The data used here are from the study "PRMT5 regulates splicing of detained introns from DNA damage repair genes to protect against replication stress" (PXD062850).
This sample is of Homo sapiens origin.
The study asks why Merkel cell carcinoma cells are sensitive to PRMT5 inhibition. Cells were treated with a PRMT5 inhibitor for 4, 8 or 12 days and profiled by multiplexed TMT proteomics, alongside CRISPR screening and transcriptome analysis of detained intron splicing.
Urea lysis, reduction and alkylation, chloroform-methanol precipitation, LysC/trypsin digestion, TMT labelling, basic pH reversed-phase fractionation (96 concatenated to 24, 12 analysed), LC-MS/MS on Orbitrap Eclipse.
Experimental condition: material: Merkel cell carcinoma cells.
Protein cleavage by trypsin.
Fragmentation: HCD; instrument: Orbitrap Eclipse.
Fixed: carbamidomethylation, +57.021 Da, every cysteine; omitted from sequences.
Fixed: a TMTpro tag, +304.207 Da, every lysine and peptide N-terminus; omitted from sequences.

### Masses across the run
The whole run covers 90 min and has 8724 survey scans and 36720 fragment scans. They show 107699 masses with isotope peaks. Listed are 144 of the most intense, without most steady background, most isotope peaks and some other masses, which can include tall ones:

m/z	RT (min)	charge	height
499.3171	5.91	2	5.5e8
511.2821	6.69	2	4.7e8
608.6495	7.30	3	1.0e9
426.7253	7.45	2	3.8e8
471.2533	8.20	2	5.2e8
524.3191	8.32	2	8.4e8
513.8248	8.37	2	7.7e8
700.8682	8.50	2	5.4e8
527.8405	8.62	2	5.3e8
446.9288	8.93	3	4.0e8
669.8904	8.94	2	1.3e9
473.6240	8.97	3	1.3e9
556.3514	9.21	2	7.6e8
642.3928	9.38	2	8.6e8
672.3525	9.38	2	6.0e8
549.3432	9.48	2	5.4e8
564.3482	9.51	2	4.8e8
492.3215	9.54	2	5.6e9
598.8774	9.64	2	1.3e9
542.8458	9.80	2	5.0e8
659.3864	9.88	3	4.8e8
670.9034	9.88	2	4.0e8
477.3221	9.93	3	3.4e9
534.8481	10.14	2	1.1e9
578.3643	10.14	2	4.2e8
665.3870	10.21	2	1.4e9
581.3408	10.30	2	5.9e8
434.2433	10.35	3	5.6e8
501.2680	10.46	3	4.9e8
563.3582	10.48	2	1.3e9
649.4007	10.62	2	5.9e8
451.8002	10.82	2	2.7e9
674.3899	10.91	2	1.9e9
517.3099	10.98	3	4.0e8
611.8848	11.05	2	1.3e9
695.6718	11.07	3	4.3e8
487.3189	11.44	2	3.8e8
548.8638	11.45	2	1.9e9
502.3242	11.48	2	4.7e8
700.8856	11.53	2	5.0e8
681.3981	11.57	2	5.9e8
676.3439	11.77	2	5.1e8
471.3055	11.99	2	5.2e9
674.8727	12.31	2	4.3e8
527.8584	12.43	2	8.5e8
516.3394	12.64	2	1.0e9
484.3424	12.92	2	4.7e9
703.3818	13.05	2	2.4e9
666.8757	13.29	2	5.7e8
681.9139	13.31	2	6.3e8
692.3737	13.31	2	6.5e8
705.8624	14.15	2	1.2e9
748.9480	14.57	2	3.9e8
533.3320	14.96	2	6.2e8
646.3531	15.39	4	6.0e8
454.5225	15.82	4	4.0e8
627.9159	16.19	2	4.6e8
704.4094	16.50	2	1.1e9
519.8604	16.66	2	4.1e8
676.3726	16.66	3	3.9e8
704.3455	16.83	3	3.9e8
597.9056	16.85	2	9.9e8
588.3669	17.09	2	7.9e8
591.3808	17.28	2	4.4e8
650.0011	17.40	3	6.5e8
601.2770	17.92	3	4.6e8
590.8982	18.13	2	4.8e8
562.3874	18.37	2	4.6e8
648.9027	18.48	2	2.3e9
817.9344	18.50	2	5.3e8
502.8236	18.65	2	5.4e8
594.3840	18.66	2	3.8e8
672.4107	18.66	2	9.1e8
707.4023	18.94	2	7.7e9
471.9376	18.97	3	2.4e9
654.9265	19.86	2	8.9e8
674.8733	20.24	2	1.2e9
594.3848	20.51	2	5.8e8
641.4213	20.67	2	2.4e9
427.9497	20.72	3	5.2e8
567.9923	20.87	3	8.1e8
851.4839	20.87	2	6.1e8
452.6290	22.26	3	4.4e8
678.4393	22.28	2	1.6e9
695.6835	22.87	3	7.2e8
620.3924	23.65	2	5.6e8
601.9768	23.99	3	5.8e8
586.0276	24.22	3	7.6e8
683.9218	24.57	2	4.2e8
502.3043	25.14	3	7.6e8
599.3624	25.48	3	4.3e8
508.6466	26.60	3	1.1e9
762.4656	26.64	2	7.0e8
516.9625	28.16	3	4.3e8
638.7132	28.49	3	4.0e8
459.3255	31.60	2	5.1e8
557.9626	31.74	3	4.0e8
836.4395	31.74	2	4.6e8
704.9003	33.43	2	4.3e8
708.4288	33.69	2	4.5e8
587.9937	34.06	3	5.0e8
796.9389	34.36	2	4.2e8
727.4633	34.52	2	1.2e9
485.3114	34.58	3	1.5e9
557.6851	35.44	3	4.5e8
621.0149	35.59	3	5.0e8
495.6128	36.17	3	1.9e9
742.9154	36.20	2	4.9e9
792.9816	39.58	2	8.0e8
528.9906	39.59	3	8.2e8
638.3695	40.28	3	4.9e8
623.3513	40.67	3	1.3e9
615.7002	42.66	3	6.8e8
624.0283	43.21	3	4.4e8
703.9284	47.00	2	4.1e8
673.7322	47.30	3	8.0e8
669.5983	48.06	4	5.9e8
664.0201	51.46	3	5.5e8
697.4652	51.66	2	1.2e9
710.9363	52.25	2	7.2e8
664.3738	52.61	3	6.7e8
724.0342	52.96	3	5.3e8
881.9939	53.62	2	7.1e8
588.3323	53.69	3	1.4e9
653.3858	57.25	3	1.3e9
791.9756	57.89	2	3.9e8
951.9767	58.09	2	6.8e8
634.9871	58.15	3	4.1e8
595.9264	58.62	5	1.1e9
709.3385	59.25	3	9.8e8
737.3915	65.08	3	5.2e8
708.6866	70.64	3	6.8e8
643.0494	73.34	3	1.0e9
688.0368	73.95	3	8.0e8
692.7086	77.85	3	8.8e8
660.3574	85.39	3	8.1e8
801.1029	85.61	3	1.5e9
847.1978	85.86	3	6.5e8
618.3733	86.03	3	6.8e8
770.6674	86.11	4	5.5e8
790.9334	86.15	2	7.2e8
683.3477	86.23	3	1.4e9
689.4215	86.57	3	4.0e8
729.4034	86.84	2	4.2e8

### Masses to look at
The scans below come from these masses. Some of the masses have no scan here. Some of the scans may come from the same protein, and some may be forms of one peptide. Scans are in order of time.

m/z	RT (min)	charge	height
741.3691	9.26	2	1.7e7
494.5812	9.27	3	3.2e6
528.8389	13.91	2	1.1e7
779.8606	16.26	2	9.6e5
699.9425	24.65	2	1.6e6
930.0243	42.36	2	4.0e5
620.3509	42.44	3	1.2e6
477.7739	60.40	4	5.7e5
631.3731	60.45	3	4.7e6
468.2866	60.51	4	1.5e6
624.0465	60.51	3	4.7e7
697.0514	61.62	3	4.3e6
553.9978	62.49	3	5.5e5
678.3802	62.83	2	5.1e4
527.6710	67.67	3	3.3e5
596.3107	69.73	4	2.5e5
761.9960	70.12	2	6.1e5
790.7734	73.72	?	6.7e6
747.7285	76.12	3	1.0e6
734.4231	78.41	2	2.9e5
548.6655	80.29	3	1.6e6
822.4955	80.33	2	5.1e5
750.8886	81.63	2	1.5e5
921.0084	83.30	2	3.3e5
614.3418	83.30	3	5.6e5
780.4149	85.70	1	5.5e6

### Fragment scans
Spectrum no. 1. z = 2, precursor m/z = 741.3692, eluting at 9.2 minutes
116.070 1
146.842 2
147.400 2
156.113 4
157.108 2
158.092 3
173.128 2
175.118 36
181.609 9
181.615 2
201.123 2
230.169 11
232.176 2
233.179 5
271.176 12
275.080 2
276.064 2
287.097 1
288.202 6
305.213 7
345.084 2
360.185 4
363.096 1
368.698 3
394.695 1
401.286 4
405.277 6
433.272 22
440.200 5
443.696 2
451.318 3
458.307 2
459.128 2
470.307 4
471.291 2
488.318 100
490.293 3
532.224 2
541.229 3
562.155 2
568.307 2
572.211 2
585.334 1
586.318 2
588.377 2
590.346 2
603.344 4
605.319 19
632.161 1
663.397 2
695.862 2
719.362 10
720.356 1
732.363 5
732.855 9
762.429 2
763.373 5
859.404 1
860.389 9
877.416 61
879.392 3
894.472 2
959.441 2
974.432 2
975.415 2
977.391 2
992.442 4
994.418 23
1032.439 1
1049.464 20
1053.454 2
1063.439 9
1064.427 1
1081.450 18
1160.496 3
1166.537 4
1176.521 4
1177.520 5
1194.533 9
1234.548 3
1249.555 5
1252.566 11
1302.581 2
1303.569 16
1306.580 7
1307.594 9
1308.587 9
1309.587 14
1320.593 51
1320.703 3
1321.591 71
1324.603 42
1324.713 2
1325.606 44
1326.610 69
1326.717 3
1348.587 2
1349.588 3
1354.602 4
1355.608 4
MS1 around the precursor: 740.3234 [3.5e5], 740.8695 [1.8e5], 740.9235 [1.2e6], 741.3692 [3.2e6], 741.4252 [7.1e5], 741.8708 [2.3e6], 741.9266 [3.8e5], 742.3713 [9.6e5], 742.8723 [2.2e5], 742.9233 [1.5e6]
Fragment ions:
157.108,y(1)-H2O
158.092,y(1)-NH3
173.128,int SI-CO
175.118,y(1)
201.123,int SI
271.176,y(2)-NH3
275.080,int NC
276.064,int CD
287.097,int GDN
288.202,y(2)
305.213,tag ion
345.084,int CDS-H2O
363.096,int CDS
401.286,y(3)
405.277,a(1)
433.272,b(1)
470.307,y(4)-H2O
471.291,y(4)-NH3
488.318,y(4)
490.293,b(2)
585.334,y(5)-H2O
586.318,y(5)-NH3
603.344,y(5)
605.319,b(3)
719.362,b(4)
732.363,precursor-H2O^2
732.855,precursor-NH3^2
763.373,y(6)
859.404,y(7)-H2O
860.389,y(7)-NH3
877.416,y(7)
879.392,b(5)
974.432,y(8)-H2O
975.415,y(8)-NH3
977.391,b(6)-NH3
992.442,y(8)
994.418,b(6)
1032.439,y(9)-NH3
1049.464,y(9)
1053.454,a(7)
1063.439,b(7)-H2O
1064.427,b(7)-NH3
1081.450,b(7)
1166.537,a(8)
1176.521,b(8)-H2O
1177.520,b(8)-H2O isotope
1194.533,b(8)
Peptide call: QGDNCDSIIR [0.99]

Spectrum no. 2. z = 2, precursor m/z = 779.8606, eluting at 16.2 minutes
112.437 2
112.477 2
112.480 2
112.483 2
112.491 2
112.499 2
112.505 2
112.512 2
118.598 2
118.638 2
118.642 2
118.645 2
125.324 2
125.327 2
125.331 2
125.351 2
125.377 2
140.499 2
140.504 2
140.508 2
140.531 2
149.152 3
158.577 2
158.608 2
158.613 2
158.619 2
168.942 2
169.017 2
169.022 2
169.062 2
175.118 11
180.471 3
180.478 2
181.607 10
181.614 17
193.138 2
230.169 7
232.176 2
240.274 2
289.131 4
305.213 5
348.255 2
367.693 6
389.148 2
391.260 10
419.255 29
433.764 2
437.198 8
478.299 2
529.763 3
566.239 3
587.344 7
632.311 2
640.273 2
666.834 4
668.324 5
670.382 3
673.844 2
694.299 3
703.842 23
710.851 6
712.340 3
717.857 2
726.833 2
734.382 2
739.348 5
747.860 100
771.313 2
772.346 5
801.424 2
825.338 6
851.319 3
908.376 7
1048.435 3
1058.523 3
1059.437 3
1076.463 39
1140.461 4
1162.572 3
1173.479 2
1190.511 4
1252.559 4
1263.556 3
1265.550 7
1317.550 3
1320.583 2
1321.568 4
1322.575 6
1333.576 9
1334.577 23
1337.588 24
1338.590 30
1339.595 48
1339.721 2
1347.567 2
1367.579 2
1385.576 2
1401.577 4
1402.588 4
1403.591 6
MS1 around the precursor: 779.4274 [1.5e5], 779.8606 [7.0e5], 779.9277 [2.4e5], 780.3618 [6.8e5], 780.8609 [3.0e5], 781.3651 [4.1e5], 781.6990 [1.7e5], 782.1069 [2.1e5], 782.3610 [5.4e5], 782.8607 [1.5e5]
Fragment ions:
175.118,y(1)
289.131,y(2)-NH3
305.213,tag ion
391.260,a(1)
419.255,b(1)
437.198,y(3)
566.239,y(4)
587.344,b(3)
670.382,b(4)-CH4SO
694.299,y(5)
734.382,b(4)
747.860,precursor-CH4SO^2
801.424,b(5)-CH4SO
825.338,y(6)
908.376,y(7)-CH4SO
1058.523,b(7)-CH4SO
1076.463,y(9)-CH4SO
1140.461,y(9)
1367.579,b(9)-NH3
Peptide call: NPAM(+15.99)MQEMMR [0.90]

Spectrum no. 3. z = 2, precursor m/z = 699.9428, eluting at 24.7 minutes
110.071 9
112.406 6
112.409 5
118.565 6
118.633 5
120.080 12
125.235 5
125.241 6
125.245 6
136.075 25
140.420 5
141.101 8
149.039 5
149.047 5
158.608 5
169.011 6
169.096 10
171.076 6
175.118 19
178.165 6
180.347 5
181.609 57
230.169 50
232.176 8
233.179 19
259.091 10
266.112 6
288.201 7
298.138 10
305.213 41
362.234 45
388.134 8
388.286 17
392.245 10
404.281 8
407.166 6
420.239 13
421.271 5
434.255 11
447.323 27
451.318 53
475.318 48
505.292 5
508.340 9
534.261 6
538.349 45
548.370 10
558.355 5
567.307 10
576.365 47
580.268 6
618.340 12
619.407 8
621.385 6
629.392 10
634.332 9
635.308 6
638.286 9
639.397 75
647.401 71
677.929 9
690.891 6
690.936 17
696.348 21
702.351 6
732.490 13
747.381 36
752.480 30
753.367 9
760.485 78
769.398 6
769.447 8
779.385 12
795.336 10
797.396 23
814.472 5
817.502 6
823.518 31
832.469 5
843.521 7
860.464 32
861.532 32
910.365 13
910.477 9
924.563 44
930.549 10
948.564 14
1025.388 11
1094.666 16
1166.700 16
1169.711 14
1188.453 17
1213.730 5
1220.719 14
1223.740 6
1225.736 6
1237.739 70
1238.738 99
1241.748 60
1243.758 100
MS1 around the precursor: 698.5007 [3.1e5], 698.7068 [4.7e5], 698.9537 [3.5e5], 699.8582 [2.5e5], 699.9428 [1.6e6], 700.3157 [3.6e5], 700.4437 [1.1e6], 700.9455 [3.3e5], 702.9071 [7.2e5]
Fragment ions:
305.213,tag ion
362.234,b(1)
447.323,a(2)
451.318,y(1)
475.318,b(2)
538.349,y(2)
548.370,a(3)
558.355,b(3)-H2O
576.365,b(3)
619.407,a(4)
621.385,y(3)-H2O
629.392,b(4)-H2O
639.397,y(3)
647.401,b(4)
690.936,precursor-H2O^2
732.490,a(5)
752.480,y(4)
760.485,b(5)
823.518,y(5)
843.521,b(6)-H2O
861.532,b(6)
924.563,y(6)
930.549,b(7)-H2O
948.564,b(7)
Peptide call: GITALTSK [0.99]

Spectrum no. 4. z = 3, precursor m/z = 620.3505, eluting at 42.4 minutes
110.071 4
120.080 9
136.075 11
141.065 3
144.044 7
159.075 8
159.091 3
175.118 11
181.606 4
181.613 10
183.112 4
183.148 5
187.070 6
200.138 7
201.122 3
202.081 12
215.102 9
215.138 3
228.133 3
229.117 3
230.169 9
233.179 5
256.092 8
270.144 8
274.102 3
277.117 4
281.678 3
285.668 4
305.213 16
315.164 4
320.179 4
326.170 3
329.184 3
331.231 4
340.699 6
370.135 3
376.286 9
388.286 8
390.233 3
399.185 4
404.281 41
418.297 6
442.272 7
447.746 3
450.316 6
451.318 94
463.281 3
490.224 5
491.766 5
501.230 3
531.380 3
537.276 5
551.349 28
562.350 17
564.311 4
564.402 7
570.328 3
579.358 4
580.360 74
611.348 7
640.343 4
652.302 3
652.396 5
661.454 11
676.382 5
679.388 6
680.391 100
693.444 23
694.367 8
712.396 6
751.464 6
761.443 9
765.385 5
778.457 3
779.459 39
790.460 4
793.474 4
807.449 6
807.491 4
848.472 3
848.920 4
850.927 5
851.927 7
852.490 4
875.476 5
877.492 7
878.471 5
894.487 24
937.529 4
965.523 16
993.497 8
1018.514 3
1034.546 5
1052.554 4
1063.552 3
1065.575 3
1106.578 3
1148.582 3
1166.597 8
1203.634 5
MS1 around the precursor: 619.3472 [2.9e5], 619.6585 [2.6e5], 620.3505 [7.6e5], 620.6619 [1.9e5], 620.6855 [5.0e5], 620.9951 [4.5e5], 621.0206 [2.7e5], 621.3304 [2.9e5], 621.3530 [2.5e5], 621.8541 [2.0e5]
Fragment ions:
120.080,Imm-F
141.065,int AS-H2O
159.075,int AS
187.070,int N(+0.98)A
200.138,int NL-CO
201.122,int EV-CO
202.081,int SN
215.102,int VN(+0.98)
228.133,int NL
229.117,int EV
256.092,int N(+0.98)AS-H2O
274.102,int N(+0.98)AS
277.117,int FE
281.678,y(2)-H2O^2
305.213,tag ion
315.164,int SNL
376.286,a(1)
404.281,b(1)
451.318,y(1)
551.349,b(2)
562.350,y(2)-H2O
580.360,y(2)
652.396,a(3)
680.391,b(3)
693.444,y(3)
751.464,a(4)
761.443,b(4)-H2O
779.459,b(4)
790.460,y(4)-NH3
807.491,y(4)
877.492,y(5)-NH3
894.487,b(5)
937.529,a(6)
965.523,b(6)
1034.546,b(7)-H2O
1052.554,b(7)
1063.552,y(7)-NH3
1148.582,b(8)-H2O
1166.597,b(8)
Peptide call: VFEVN(+0.98)ASNLEK [0.99]

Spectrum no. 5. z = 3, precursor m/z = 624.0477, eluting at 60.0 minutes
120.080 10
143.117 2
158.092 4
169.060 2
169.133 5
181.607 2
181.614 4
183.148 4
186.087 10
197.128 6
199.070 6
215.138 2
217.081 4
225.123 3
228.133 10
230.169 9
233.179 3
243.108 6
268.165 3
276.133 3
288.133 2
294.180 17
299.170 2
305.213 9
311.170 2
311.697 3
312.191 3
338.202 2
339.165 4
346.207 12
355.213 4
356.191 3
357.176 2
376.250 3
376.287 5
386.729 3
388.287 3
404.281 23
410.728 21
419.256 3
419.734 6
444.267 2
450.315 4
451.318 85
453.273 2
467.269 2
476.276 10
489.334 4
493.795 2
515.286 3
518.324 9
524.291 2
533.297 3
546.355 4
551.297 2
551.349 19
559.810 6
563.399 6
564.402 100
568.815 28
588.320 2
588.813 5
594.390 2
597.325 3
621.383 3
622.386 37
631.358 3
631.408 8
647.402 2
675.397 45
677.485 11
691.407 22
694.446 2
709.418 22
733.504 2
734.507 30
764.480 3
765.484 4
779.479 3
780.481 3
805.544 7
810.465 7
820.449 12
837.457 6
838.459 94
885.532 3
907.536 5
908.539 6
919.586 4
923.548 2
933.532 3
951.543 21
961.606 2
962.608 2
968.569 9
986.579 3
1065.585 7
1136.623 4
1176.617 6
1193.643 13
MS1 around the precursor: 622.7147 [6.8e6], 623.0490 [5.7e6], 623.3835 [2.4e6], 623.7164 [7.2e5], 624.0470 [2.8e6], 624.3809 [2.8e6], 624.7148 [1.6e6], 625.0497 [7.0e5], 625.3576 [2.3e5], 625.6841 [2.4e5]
Fragment ions:
120.080,Imm-F
158.092,int NA-CO
186.087,int NA
199.070,int SE-H2O
217.081,int SE
228.133,int LN
243.108,int NAG
299.170,int LNA
305.213,tag ion
339.165,int ELN-H2O
356.191,int LNAG
357.176,int ELN
376.287,a(1)
404.281,b(1)
451.318,y(1)
551.349,b(2)
564.402,y(2)
594.390,a(3)
622.386,b(3)
677.485,y(3)
691.407,b(4)-H2O
709.418,b(4)
734.507,y(4)
805.544,y(5)
810.465,a(5)
820.449,b(5)-H2O
838.459,b(5)
919.586,y(6)
923.548,a(6)
933.532,b(6)-H2O
951.543,b(6)
1065.585,b(7)
1136.623,b(8)
1176.617,b(9)-NH3
1193.643,b(9)
Peptide call: VFASELNAGIIK [0.99]

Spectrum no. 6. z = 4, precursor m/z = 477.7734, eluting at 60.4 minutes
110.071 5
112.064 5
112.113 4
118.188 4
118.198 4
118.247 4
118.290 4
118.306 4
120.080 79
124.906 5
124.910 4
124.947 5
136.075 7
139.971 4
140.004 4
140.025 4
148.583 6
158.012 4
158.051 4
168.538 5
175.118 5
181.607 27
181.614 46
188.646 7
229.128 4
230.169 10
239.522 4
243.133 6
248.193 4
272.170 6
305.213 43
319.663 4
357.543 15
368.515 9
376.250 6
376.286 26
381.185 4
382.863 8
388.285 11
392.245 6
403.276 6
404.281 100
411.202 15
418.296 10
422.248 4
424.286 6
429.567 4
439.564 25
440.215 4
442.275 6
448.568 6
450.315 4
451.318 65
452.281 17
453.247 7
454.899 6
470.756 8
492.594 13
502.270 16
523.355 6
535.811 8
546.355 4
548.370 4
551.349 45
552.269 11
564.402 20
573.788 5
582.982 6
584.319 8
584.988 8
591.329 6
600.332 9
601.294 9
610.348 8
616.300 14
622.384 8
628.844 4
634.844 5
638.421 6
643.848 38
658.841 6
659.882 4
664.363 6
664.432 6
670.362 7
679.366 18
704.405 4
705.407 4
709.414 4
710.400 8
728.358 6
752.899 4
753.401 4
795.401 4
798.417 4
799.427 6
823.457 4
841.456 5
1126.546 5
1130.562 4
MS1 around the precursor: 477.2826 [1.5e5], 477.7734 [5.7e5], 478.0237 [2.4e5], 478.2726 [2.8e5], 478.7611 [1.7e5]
Compared with scan 5, this peptide measures about 37.94 Da heavier. Shared peaks include scan 5's b(1), b(2), b(3), b(4), y(1) and y(2).
Fragment ions:
120.080,Imm-F
305.213,tag ion
376.286,a(1)
403.276,y(5)^2
404.281,b(1)
451.318,y(1)
523.355,a(2)
551.349,b(2)
564.402,y(2)
591.329,y(8)-H2O^2
600.332,y(8)^2
622.384,b(3)
634.844,y(9)-H2O^2
643.848,y(9)^2
670.362,y(10)-H2O^2
679.366,y(10)^2
709.414,b(4)
752.899,y(11)^2
753.401,y(11)^2 isotope
Peptide call: VFASELNAGIIK with a calcium ion in place of two protons (+37.947 Da) (unlocalised) [0.90]

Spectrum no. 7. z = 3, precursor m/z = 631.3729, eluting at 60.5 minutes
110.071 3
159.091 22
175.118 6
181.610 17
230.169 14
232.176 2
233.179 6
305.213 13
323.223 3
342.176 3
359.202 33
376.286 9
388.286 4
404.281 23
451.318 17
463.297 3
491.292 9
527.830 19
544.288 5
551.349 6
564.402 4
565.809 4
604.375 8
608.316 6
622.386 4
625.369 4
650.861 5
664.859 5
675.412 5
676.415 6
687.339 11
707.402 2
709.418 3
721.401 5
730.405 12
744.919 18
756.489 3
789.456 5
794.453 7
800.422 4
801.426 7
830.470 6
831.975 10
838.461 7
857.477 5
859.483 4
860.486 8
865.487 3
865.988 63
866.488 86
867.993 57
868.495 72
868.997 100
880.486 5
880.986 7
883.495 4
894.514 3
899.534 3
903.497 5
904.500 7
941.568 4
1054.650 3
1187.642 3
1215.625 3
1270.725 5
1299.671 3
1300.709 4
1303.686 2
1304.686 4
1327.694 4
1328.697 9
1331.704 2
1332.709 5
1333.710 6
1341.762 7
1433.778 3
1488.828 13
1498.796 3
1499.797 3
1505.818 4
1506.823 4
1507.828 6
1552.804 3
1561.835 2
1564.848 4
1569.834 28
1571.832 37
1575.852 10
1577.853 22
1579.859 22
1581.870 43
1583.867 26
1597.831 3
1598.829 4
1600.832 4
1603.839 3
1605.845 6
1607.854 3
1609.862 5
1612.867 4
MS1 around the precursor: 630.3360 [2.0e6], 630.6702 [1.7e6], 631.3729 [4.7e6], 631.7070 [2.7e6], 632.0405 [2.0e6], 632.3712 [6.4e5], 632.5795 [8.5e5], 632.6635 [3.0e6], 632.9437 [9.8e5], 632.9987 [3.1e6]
Fragment ions: none
Peptide call: unidentified

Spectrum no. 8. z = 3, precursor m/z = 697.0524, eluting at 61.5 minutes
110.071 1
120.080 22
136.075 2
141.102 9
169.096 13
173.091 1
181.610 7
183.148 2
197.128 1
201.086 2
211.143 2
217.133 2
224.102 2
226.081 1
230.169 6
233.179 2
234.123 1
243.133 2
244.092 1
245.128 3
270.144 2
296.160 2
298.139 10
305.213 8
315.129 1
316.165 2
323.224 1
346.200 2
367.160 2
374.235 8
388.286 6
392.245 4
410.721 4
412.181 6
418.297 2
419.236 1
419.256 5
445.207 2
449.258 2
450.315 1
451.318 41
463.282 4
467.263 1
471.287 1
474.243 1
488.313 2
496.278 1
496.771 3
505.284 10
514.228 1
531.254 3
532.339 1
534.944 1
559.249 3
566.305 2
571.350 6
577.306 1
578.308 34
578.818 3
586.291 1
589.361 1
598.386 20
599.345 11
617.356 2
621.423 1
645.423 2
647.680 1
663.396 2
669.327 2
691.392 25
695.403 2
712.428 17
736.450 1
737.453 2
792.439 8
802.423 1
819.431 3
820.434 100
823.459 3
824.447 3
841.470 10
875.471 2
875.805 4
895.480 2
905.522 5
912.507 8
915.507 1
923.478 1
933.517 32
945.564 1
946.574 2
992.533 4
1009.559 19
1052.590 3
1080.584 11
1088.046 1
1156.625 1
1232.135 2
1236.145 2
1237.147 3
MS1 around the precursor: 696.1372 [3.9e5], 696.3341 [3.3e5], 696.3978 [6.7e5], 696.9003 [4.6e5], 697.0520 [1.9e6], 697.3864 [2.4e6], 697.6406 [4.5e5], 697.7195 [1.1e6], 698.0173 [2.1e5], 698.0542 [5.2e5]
Fragment ions:
120.080,Imm-F
141.102,int PA-CO
169.096,int PA
173.091,int AE-CO
201.086,int AE
217.133,int FP-CO
226.081,int EN-H2O
243.133,int LE
244.092,int EN
245.128,int FP
298.139,int PAE
305.213,tag ion
315.129,int AEN
316.165,int FPA
392.245,b(1)
412.181,int PAEN
445.207,int FPAE
451.318,y(1)
463.282,b(2)
496.278,y(6)-H2O^2
496.771,y(6)-NH3^2
505.284,y(6)^2
559.249,int PAENF
578.308,b(3)
578.818,y(7)^2
598.386,y(2)
663.396,a(4)
691.392,b(4)
695.403,y(3)-NH3
712.428,y(3)
792.439,a(5)
802.423,b(5)-H2O
820.434,b(5)
823.459,y(4)-H2O
824.447,y(4)-NH3
841.470,y(4)
895.480,y(5)-NH3
905.522,a(6)
912.507,y(5)
915.507,b(6)-H2O
933.517,b(6)
992.533,y(6)-NH3
1009.559,y(6)
1052.590,a(7)
1080.584,b(7)
1156.625,y(7)
Peptide call: SADLEIFPAENFK [0.99]

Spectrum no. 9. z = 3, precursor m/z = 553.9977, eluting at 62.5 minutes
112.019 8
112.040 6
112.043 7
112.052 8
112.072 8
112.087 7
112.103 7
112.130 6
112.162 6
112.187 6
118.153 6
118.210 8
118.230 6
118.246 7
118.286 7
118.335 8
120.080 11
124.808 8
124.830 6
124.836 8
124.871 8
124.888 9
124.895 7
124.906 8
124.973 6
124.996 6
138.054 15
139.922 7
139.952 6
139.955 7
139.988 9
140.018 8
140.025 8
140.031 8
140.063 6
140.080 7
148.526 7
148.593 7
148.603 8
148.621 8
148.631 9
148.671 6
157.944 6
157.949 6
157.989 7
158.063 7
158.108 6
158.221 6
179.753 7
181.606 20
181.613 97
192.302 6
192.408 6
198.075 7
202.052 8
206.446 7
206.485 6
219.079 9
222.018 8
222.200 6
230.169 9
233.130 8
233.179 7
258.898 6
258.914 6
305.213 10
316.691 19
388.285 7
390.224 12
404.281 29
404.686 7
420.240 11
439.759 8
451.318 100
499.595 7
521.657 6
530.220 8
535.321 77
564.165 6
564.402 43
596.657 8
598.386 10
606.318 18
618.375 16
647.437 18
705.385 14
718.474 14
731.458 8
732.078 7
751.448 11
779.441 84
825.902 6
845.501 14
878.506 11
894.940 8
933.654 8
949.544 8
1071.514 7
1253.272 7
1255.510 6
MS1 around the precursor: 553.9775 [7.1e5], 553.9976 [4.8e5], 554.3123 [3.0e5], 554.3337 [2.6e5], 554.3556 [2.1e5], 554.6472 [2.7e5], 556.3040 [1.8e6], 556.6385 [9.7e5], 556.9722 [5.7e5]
Fragment ions:
120.080,Imm-F
305.213,tag ion
404.281,b(1)
451.318,y(1)
535.321,b(2)
564.402,y(2)
647.437,y(3)-CH4SO
718.474,y(4)-CH4SO
751.448,a(4)
779.441,b(4)
878.506,b(5)
949.544,b(6)
Peptide call: VMPFVAM(+15.99)IK [0.99]

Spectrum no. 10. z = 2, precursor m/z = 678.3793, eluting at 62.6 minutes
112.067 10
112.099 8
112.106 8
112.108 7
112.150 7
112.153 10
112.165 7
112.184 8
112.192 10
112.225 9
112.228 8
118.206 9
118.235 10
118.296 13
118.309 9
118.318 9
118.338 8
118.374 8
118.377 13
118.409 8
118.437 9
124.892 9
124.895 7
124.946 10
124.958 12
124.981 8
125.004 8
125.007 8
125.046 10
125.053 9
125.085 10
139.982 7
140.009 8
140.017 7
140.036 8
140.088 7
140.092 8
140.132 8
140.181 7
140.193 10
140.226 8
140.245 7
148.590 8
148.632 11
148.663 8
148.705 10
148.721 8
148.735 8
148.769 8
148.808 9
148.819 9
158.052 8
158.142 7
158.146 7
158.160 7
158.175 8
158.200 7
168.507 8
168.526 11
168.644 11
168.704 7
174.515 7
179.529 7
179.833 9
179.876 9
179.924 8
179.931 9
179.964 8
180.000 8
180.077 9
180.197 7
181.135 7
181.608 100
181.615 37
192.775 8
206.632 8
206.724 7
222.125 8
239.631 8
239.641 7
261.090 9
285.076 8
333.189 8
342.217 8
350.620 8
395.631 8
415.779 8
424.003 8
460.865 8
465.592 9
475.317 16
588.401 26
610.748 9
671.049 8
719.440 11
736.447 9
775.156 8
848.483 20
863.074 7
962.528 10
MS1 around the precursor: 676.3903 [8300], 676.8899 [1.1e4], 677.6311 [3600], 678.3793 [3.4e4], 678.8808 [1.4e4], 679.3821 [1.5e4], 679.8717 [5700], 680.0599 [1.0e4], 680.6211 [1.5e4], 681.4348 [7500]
Fragment ions:
475.317,b(2)
588.401,b(3)
719.440,b(4)
848.483,b(5)
962.528,b(6)
Peptide call: AVLMENIVY [0.50]

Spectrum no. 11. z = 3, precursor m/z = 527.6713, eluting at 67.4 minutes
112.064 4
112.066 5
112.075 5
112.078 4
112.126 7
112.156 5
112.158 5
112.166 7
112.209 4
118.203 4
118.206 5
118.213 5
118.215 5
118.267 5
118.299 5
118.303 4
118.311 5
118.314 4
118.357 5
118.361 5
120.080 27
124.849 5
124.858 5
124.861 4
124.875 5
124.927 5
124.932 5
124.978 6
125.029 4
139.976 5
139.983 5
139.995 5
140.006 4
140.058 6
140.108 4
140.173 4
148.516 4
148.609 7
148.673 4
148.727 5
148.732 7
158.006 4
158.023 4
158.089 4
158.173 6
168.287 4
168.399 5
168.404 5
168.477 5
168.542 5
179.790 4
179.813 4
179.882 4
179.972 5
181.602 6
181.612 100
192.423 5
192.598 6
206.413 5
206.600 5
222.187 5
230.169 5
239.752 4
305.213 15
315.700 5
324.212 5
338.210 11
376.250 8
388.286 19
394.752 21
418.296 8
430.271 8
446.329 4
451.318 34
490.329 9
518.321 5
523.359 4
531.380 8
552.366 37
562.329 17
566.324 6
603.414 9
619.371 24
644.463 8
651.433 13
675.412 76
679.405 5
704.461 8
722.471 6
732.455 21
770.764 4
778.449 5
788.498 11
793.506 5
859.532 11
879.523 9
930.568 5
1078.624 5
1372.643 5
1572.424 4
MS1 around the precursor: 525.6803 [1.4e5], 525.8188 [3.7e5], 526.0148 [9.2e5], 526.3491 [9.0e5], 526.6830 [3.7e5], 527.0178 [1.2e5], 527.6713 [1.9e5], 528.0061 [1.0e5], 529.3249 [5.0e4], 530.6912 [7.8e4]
Fragment ions:
305.213,tag ion
376.250,b(1)
451.318,y(1)
552.366,y(2)
562.329,b(2)
651.433,y(3)
675.412,b(3)
704.461,y(4)-H2O
722.471,y(4)
788.498,b(4)
793.506,y(5)
859.532,b(5)
930.568,b(6)
Peptide call: AWLIAAVTK [0.99]

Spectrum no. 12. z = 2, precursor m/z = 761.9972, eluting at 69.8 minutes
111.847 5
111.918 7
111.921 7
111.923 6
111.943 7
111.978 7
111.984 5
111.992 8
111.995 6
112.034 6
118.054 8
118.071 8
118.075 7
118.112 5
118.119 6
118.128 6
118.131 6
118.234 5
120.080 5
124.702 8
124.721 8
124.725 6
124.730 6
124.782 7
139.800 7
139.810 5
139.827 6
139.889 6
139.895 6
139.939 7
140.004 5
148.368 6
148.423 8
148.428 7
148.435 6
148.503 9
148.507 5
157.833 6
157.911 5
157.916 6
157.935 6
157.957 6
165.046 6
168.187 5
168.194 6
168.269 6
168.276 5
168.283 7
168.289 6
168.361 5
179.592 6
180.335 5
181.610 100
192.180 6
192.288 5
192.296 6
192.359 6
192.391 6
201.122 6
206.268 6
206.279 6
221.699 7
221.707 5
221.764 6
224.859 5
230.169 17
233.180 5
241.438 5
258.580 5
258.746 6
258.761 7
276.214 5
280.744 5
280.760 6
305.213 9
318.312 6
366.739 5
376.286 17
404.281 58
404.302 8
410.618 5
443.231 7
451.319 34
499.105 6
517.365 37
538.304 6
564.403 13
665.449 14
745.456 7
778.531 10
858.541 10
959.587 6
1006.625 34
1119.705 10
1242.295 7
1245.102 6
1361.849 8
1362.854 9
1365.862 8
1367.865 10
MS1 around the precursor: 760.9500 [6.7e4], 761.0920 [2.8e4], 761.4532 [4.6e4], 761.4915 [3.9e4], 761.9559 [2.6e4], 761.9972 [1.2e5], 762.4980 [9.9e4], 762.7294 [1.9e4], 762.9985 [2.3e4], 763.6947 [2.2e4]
Fragment ions:
305.213,tag ion
376.286,a(1)
404.281,b(1)
443.231,int PMLT
451.319,y(1)
517.365,b(2)
564.403,y(2)
665.449,y(3)
745.456,b(4)
778.531,y(4)
858.541,b(5)
959.587,b(6)
1006.625,y(6)
1119.705,y(7)
Peptide call: VLPMLTIK [0.99]

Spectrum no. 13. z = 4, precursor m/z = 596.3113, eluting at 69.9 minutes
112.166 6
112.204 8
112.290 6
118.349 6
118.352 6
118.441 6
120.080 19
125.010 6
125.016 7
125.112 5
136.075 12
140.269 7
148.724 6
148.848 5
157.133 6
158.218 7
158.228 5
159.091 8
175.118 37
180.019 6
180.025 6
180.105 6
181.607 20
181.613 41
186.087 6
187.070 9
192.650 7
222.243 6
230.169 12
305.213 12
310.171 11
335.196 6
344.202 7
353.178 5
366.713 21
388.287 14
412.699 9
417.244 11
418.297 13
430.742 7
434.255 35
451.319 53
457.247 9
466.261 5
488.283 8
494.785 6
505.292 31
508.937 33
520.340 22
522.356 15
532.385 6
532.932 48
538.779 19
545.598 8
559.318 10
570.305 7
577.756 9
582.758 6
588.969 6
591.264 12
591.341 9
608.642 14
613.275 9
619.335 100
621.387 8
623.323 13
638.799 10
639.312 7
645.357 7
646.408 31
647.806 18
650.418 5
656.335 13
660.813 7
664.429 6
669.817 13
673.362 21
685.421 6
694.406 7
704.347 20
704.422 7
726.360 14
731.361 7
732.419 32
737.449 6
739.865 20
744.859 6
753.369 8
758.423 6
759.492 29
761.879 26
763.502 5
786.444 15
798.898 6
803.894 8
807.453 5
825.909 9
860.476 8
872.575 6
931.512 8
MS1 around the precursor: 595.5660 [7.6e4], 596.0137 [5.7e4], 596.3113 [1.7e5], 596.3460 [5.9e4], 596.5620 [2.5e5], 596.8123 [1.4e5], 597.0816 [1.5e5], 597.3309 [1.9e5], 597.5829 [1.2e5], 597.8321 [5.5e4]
Fragment ions:
175.118,y(1)
305.213,tag ion
417.244,y(3)
434.255,b(1)
488.283,y(4)
505.292,b(2)
559.318,y(5)
577.756,y(11)^2
591.341,a(3)
613.275,y(12)^2
619.335,b(3)
656.335,y(6)-NH3
660.813,y(13)-H2O^2
669.817,y(13)^2
673.362,y(6)
704.422,a(4)
726.360,y(14)^2
732.419,b(4)
753.369,y(15)-NH3^2
761.879,y(15)^2
786.444,y(7)
825.909,y(16)^2
860.476,b(5)
931.512,b(6)
Peptide call: EANLQALIATGGDINAAIER, carrying a calcium ion in place of two protons (+37.947 Da) at an undetermined site [0.90]

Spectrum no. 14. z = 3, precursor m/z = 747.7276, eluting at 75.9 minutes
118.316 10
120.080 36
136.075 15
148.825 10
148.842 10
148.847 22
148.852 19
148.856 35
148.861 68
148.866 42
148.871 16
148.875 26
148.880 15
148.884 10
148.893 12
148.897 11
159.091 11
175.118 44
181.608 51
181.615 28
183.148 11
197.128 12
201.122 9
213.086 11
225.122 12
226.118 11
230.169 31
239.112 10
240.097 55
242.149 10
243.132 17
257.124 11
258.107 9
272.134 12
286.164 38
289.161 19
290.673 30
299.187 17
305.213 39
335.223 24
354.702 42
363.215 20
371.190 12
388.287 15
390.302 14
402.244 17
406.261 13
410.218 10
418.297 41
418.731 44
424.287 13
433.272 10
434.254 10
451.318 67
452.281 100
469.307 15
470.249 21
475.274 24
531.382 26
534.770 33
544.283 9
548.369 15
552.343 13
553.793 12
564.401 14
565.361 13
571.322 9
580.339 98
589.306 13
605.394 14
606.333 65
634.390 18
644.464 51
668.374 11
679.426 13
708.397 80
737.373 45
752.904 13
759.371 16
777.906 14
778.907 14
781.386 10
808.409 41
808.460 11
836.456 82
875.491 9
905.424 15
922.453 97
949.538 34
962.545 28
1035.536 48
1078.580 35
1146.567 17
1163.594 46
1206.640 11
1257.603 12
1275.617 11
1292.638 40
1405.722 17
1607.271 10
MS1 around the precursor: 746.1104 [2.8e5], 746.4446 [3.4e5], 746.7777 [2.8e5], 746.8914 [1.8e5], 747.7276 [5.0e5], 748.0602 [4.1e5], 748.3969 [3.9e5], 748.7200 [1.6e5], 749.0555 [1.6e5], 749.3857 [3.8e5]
Fragment ions:
120.080,Imm-F
175.118,y(1)
225.122,int LE-H2O
240.097,int EQ-H2O
242.149,int QL
243.132,int LE
257.124,int QQ
258.107,int EQ
272.134,y(2)-NH3
289.161,y(2)
305.213,tag ion
371.190,int QLE
402.244,y(3)
424.287,a(1)
452.281,b(1)
552.343,a(2)
580.339,b(2)
589.306,y(5)-NH3
606.333,y(5)
708.397,b(3)
737.373,y(6)
808.409,y(7)
808.460,a(4)
836.456,b(4)
905.424,y(8)-NH3
922.453,y(8)
949.538,b(5)
1035.536,y(9)
1078.580,b(6)
1146.567,y(10)-NH3
1163.594,y(10)
1206.640,b(7)
1275.617,y(11)-NH3
1292.638,y(11)
1405.722,y(12)
Peptide call: FQQQLEQLNAMGFLNR [0.99]

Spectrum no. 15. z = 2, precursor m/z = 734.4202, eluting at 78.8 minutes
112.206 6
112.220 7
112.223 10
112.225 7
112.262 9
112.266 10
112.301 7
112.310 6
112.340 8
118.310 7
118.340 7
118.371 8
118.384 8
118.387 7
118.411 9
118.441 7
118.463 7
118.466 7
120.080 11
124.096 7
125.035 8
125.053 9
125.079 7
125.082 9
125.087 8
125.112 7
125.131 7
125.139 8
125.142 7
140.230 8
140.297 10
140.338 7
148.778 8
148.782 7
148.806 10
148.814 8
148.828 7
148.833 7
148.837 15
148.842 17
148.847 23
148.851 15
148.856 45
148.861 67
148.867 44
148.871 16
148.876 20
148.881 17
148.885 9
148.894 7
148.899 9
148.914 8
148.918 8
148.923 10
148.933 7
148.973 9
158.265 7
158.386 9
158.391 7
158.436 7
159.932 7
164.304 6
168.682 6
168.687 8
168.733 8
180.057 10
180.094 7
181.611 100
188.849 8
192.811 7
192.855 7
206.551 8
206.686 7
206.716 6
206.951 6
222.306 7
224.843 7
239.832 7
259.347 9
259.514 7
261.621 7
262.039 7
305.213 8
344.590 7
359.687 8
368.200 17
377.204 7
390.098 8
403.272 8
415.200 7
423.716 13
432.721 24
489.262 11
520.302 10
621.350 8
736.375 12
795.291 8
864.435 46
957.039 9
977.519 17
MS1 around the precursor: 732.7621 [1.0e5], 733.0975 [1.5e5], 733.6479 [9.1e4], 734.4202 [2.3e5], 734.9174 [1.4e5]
Fragment ions:
120.080,Imm-F
305.213,tag ion
520.302,b(2)
621.350,b(3)
736.375,b(4)
864.435,b(5)
977.519,b(6)
Peptide call: SQTDQLVLIF [0.55]

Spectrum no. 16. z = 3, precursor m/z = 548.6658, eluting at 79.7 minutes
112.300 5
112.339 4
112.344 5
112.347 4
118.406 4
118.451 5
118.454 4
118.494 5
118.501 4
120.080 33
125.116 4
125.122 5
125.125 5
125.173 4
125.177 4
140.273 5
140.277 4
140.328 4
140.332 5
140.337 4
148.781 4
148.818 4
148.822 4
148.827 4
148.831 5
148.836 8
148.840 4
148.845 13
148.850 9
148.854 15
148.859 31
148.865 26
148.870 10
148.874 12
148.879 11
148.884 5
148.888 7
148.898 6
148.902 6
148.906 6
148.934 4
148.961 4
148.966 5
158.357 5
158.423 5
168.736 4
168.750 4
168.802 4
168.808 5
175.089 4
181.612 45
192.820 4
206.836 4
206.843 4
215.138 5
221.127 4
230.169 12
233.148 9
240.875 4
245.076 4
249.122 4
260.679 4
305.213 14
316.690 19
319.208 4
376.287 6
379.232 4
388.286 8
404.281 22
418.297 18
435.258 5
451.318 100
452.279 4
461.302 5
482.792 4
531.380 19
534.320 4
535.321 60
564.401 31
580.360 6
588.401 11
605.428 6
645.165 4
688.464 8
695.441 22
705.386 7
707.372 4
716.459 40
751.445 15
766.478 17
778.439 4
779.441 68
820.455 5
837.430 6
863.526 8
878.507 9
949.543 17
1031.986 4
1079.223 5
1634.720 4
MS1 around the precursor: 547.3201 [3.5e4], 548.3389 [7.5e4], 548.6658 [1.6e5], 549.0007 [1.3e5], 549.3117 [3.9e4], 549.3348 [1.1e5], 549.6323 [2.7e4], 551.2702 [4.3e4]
Relative to scan 9, the neutral mass is about 16.00 Da lighter. Shared peaks include scan 9's b(1), b(2), b(4), b(5), b(6), y(1) and y(2).
Fragment ions:
120.080,Imm-F
305.213,tag ion
376.287,a(1)
404.281,b(1)
451.318,y(1)
535.321,b(2)
564.401,y(2)
695.441,y(3)
751.445,a(4)
766.478,y(4)
779.441,b(4)
878.507,b(5)
949.543,b(6)
Peptide call: VMPFVAMIK [0.99]

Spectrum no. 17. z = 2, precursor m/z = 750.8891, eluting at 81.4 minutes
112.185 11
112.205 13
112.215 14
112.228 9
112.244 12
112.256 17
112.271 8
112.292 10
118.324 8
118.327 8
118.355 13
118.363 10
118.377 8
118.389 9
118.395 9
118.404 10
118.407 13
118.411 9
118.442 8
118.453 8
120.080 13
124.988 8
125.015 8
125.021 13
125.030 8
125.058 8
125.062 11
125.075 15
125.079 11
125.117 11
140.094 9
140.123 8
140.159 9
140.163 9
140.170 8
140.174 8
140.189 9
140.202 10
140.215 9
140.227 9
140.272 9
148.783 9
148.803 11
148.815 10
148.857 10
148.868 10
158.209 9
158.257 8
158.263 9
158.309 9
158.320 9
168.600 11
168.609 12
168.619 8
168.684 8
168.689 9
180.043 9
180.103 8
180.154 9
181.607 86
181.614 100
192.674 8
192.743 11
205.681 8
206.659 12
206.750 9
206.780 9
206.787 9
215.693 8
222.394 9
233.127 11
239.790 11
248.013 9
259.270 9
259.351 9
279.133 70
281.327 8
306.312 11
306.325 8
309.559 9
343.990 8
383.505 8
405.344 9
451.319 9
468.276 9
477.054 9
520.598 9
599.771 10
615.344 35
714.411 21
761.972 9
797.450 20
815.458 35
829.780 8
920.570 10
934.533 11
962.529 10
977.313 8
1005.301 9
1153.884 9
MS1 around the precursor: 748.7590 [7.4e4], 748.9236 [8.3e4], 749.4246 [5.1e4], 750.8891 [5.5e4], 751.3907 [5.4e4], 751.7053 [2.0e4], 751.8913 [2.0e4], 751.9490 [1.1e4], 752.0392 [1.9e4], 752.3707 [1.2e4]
Fragment ions:
120.080,Imm-F
279.133,y(2)
468.276,b(1)
615.344,b(2)
714.411,b(3)
797.450,b(4)-H2O
815.458,b(4)
934.533,a(5)
962.529,b(5)
Peptide call: YFVTFPYPY [0.99]

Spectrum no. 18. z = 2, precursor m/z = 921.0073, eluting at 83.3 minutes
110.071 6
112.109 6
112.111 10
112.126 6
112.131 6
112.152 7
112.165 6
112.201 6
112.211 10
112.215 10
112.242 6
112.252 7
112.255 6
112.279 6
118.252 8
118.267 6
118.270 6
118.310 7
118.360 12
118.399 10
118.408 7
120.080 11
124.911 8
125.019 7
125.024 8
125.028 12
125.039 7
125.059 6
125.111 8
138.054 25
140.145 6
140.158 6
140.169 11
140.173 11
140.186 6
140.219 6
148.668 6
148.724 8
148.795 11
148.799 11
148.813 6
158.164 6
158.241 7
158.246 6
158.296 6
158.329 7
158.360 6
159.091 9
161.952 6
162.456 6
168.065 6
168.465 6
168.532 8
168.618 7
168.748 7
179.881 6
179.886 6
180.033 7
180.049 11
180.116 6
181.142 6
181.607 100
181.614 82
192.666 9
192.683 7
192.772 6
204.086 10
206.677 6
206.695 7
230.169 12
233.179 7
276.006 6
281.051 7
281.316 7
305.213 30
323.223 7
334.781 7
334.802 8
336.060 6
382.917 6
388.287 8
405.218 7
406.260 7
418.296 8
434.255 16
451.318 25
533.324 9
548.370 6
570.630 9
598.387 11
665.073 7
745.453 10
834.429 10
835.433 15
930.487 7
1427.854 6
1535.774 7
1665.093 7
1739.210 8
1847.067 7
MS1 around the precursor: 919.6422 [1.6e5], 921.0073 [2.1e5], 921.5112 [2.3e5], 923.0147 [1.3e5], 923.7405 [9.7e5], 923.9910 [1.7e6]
Fragment ions:
120.080,Imm-F
159.091,Imm-W
305.213,tag ion
406.260,a(1)
434.255,b(1)
451.318,y(1)
533.324,b(2)
598.387,y(2)
745.453,y(3)
834.429,b(4)
Peptide call: EVWDYVFFK [0.90]

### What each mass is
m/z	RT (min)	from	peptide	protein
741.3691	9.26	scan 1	QGDNCDSIIR	LARS1
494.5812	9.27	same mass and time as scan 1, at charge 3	QGDNCDSIIR	LARS1
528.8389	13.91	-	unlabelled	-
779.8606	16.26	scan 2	NPAM(+15.99)MQEMMR	UBQLN2 (or a close relative)
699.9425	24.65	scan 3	GITALTSK	AP4E1
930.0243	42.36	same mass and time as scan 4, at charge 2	VFEVN(+0.98)ASNLEK	LARS1
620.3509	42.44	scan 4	VFEVN(+0.98)ASNLEK	LARS1
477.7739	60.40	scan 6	VFASELNAGIIK, carrying a calcium ion in place of two protons (+37.947 Da) at an undetermined site	LARS1
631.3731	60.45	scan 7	unlabelled	-
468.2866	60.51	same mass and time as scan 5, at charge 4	VFASELNAGIIK	LARS1
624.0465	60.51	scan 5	VFASELNAGIIK	LARS1
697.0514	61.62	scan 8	SADLEIFPAENFK	AP4E1
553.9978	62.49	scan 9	VMPFVAM(+15.99)IK	LARS1
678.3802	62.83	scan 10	AVLMENIVY (uncertain)	LARS1, if the peptide is right
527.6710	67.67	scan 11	AWLIAAVTK	AP4E1
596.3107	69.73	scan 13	EANLQALIATGGDINAAIER and a calcium ion in place of two protons (+37.947 Da), position not fixed by the fragments	UBQLN2 (or a close relative)
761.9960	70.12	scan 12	VLPMLTIK	LARS1
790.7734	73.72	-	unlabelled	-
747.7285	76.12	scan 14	FQQQLEQLNAMGFLNR	UBQLN2
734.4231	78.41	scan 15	SQTDQLVLIF (uncertain)	UBQLN2, if the peptide is right
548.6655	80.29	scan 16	VMPFVAMIK	LARS1
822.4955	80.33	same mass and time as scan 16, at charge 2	VMPFVAMIK	LARS1
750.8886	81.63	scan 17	YFVTFPYPY	LARS1
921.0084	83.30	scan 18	EVWDYVFFK	LARS1
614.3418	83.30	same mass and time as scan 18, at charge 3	EVWDYVFFK	LARS1
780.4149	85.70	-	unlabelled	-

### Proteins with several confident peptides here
- Scans 1, 4, 5, 6, 9, 12, 16, 17 and 18: 7 peptides of Leucine--tRNA ligase, cytoplasmic (LARS1, Q9P2J5). These scans cover residues 29-39, 46-54, 374-381, 633-641, 796-807, 989-997 and 1089-1098 of its 1176 residues. Scan 10 may belong here too.
- Scans 2, 13 and 14: 3 peptides of Ubiquilin-2 (UBQLN2, Q9UHD9). These scans cover residues 240-249 and 582-617 of its 624 residues. 2 of the peptides could also come from a close relative. Scan 15 may belong here too.
- Scans 3, 8 and 11: 3 peptides of AP-4 complex subunit epsilon-1 (AP4E1, Q9UPM8). These scans cover residues 42-49, 552-560 and 956-968 of its 1137 residues.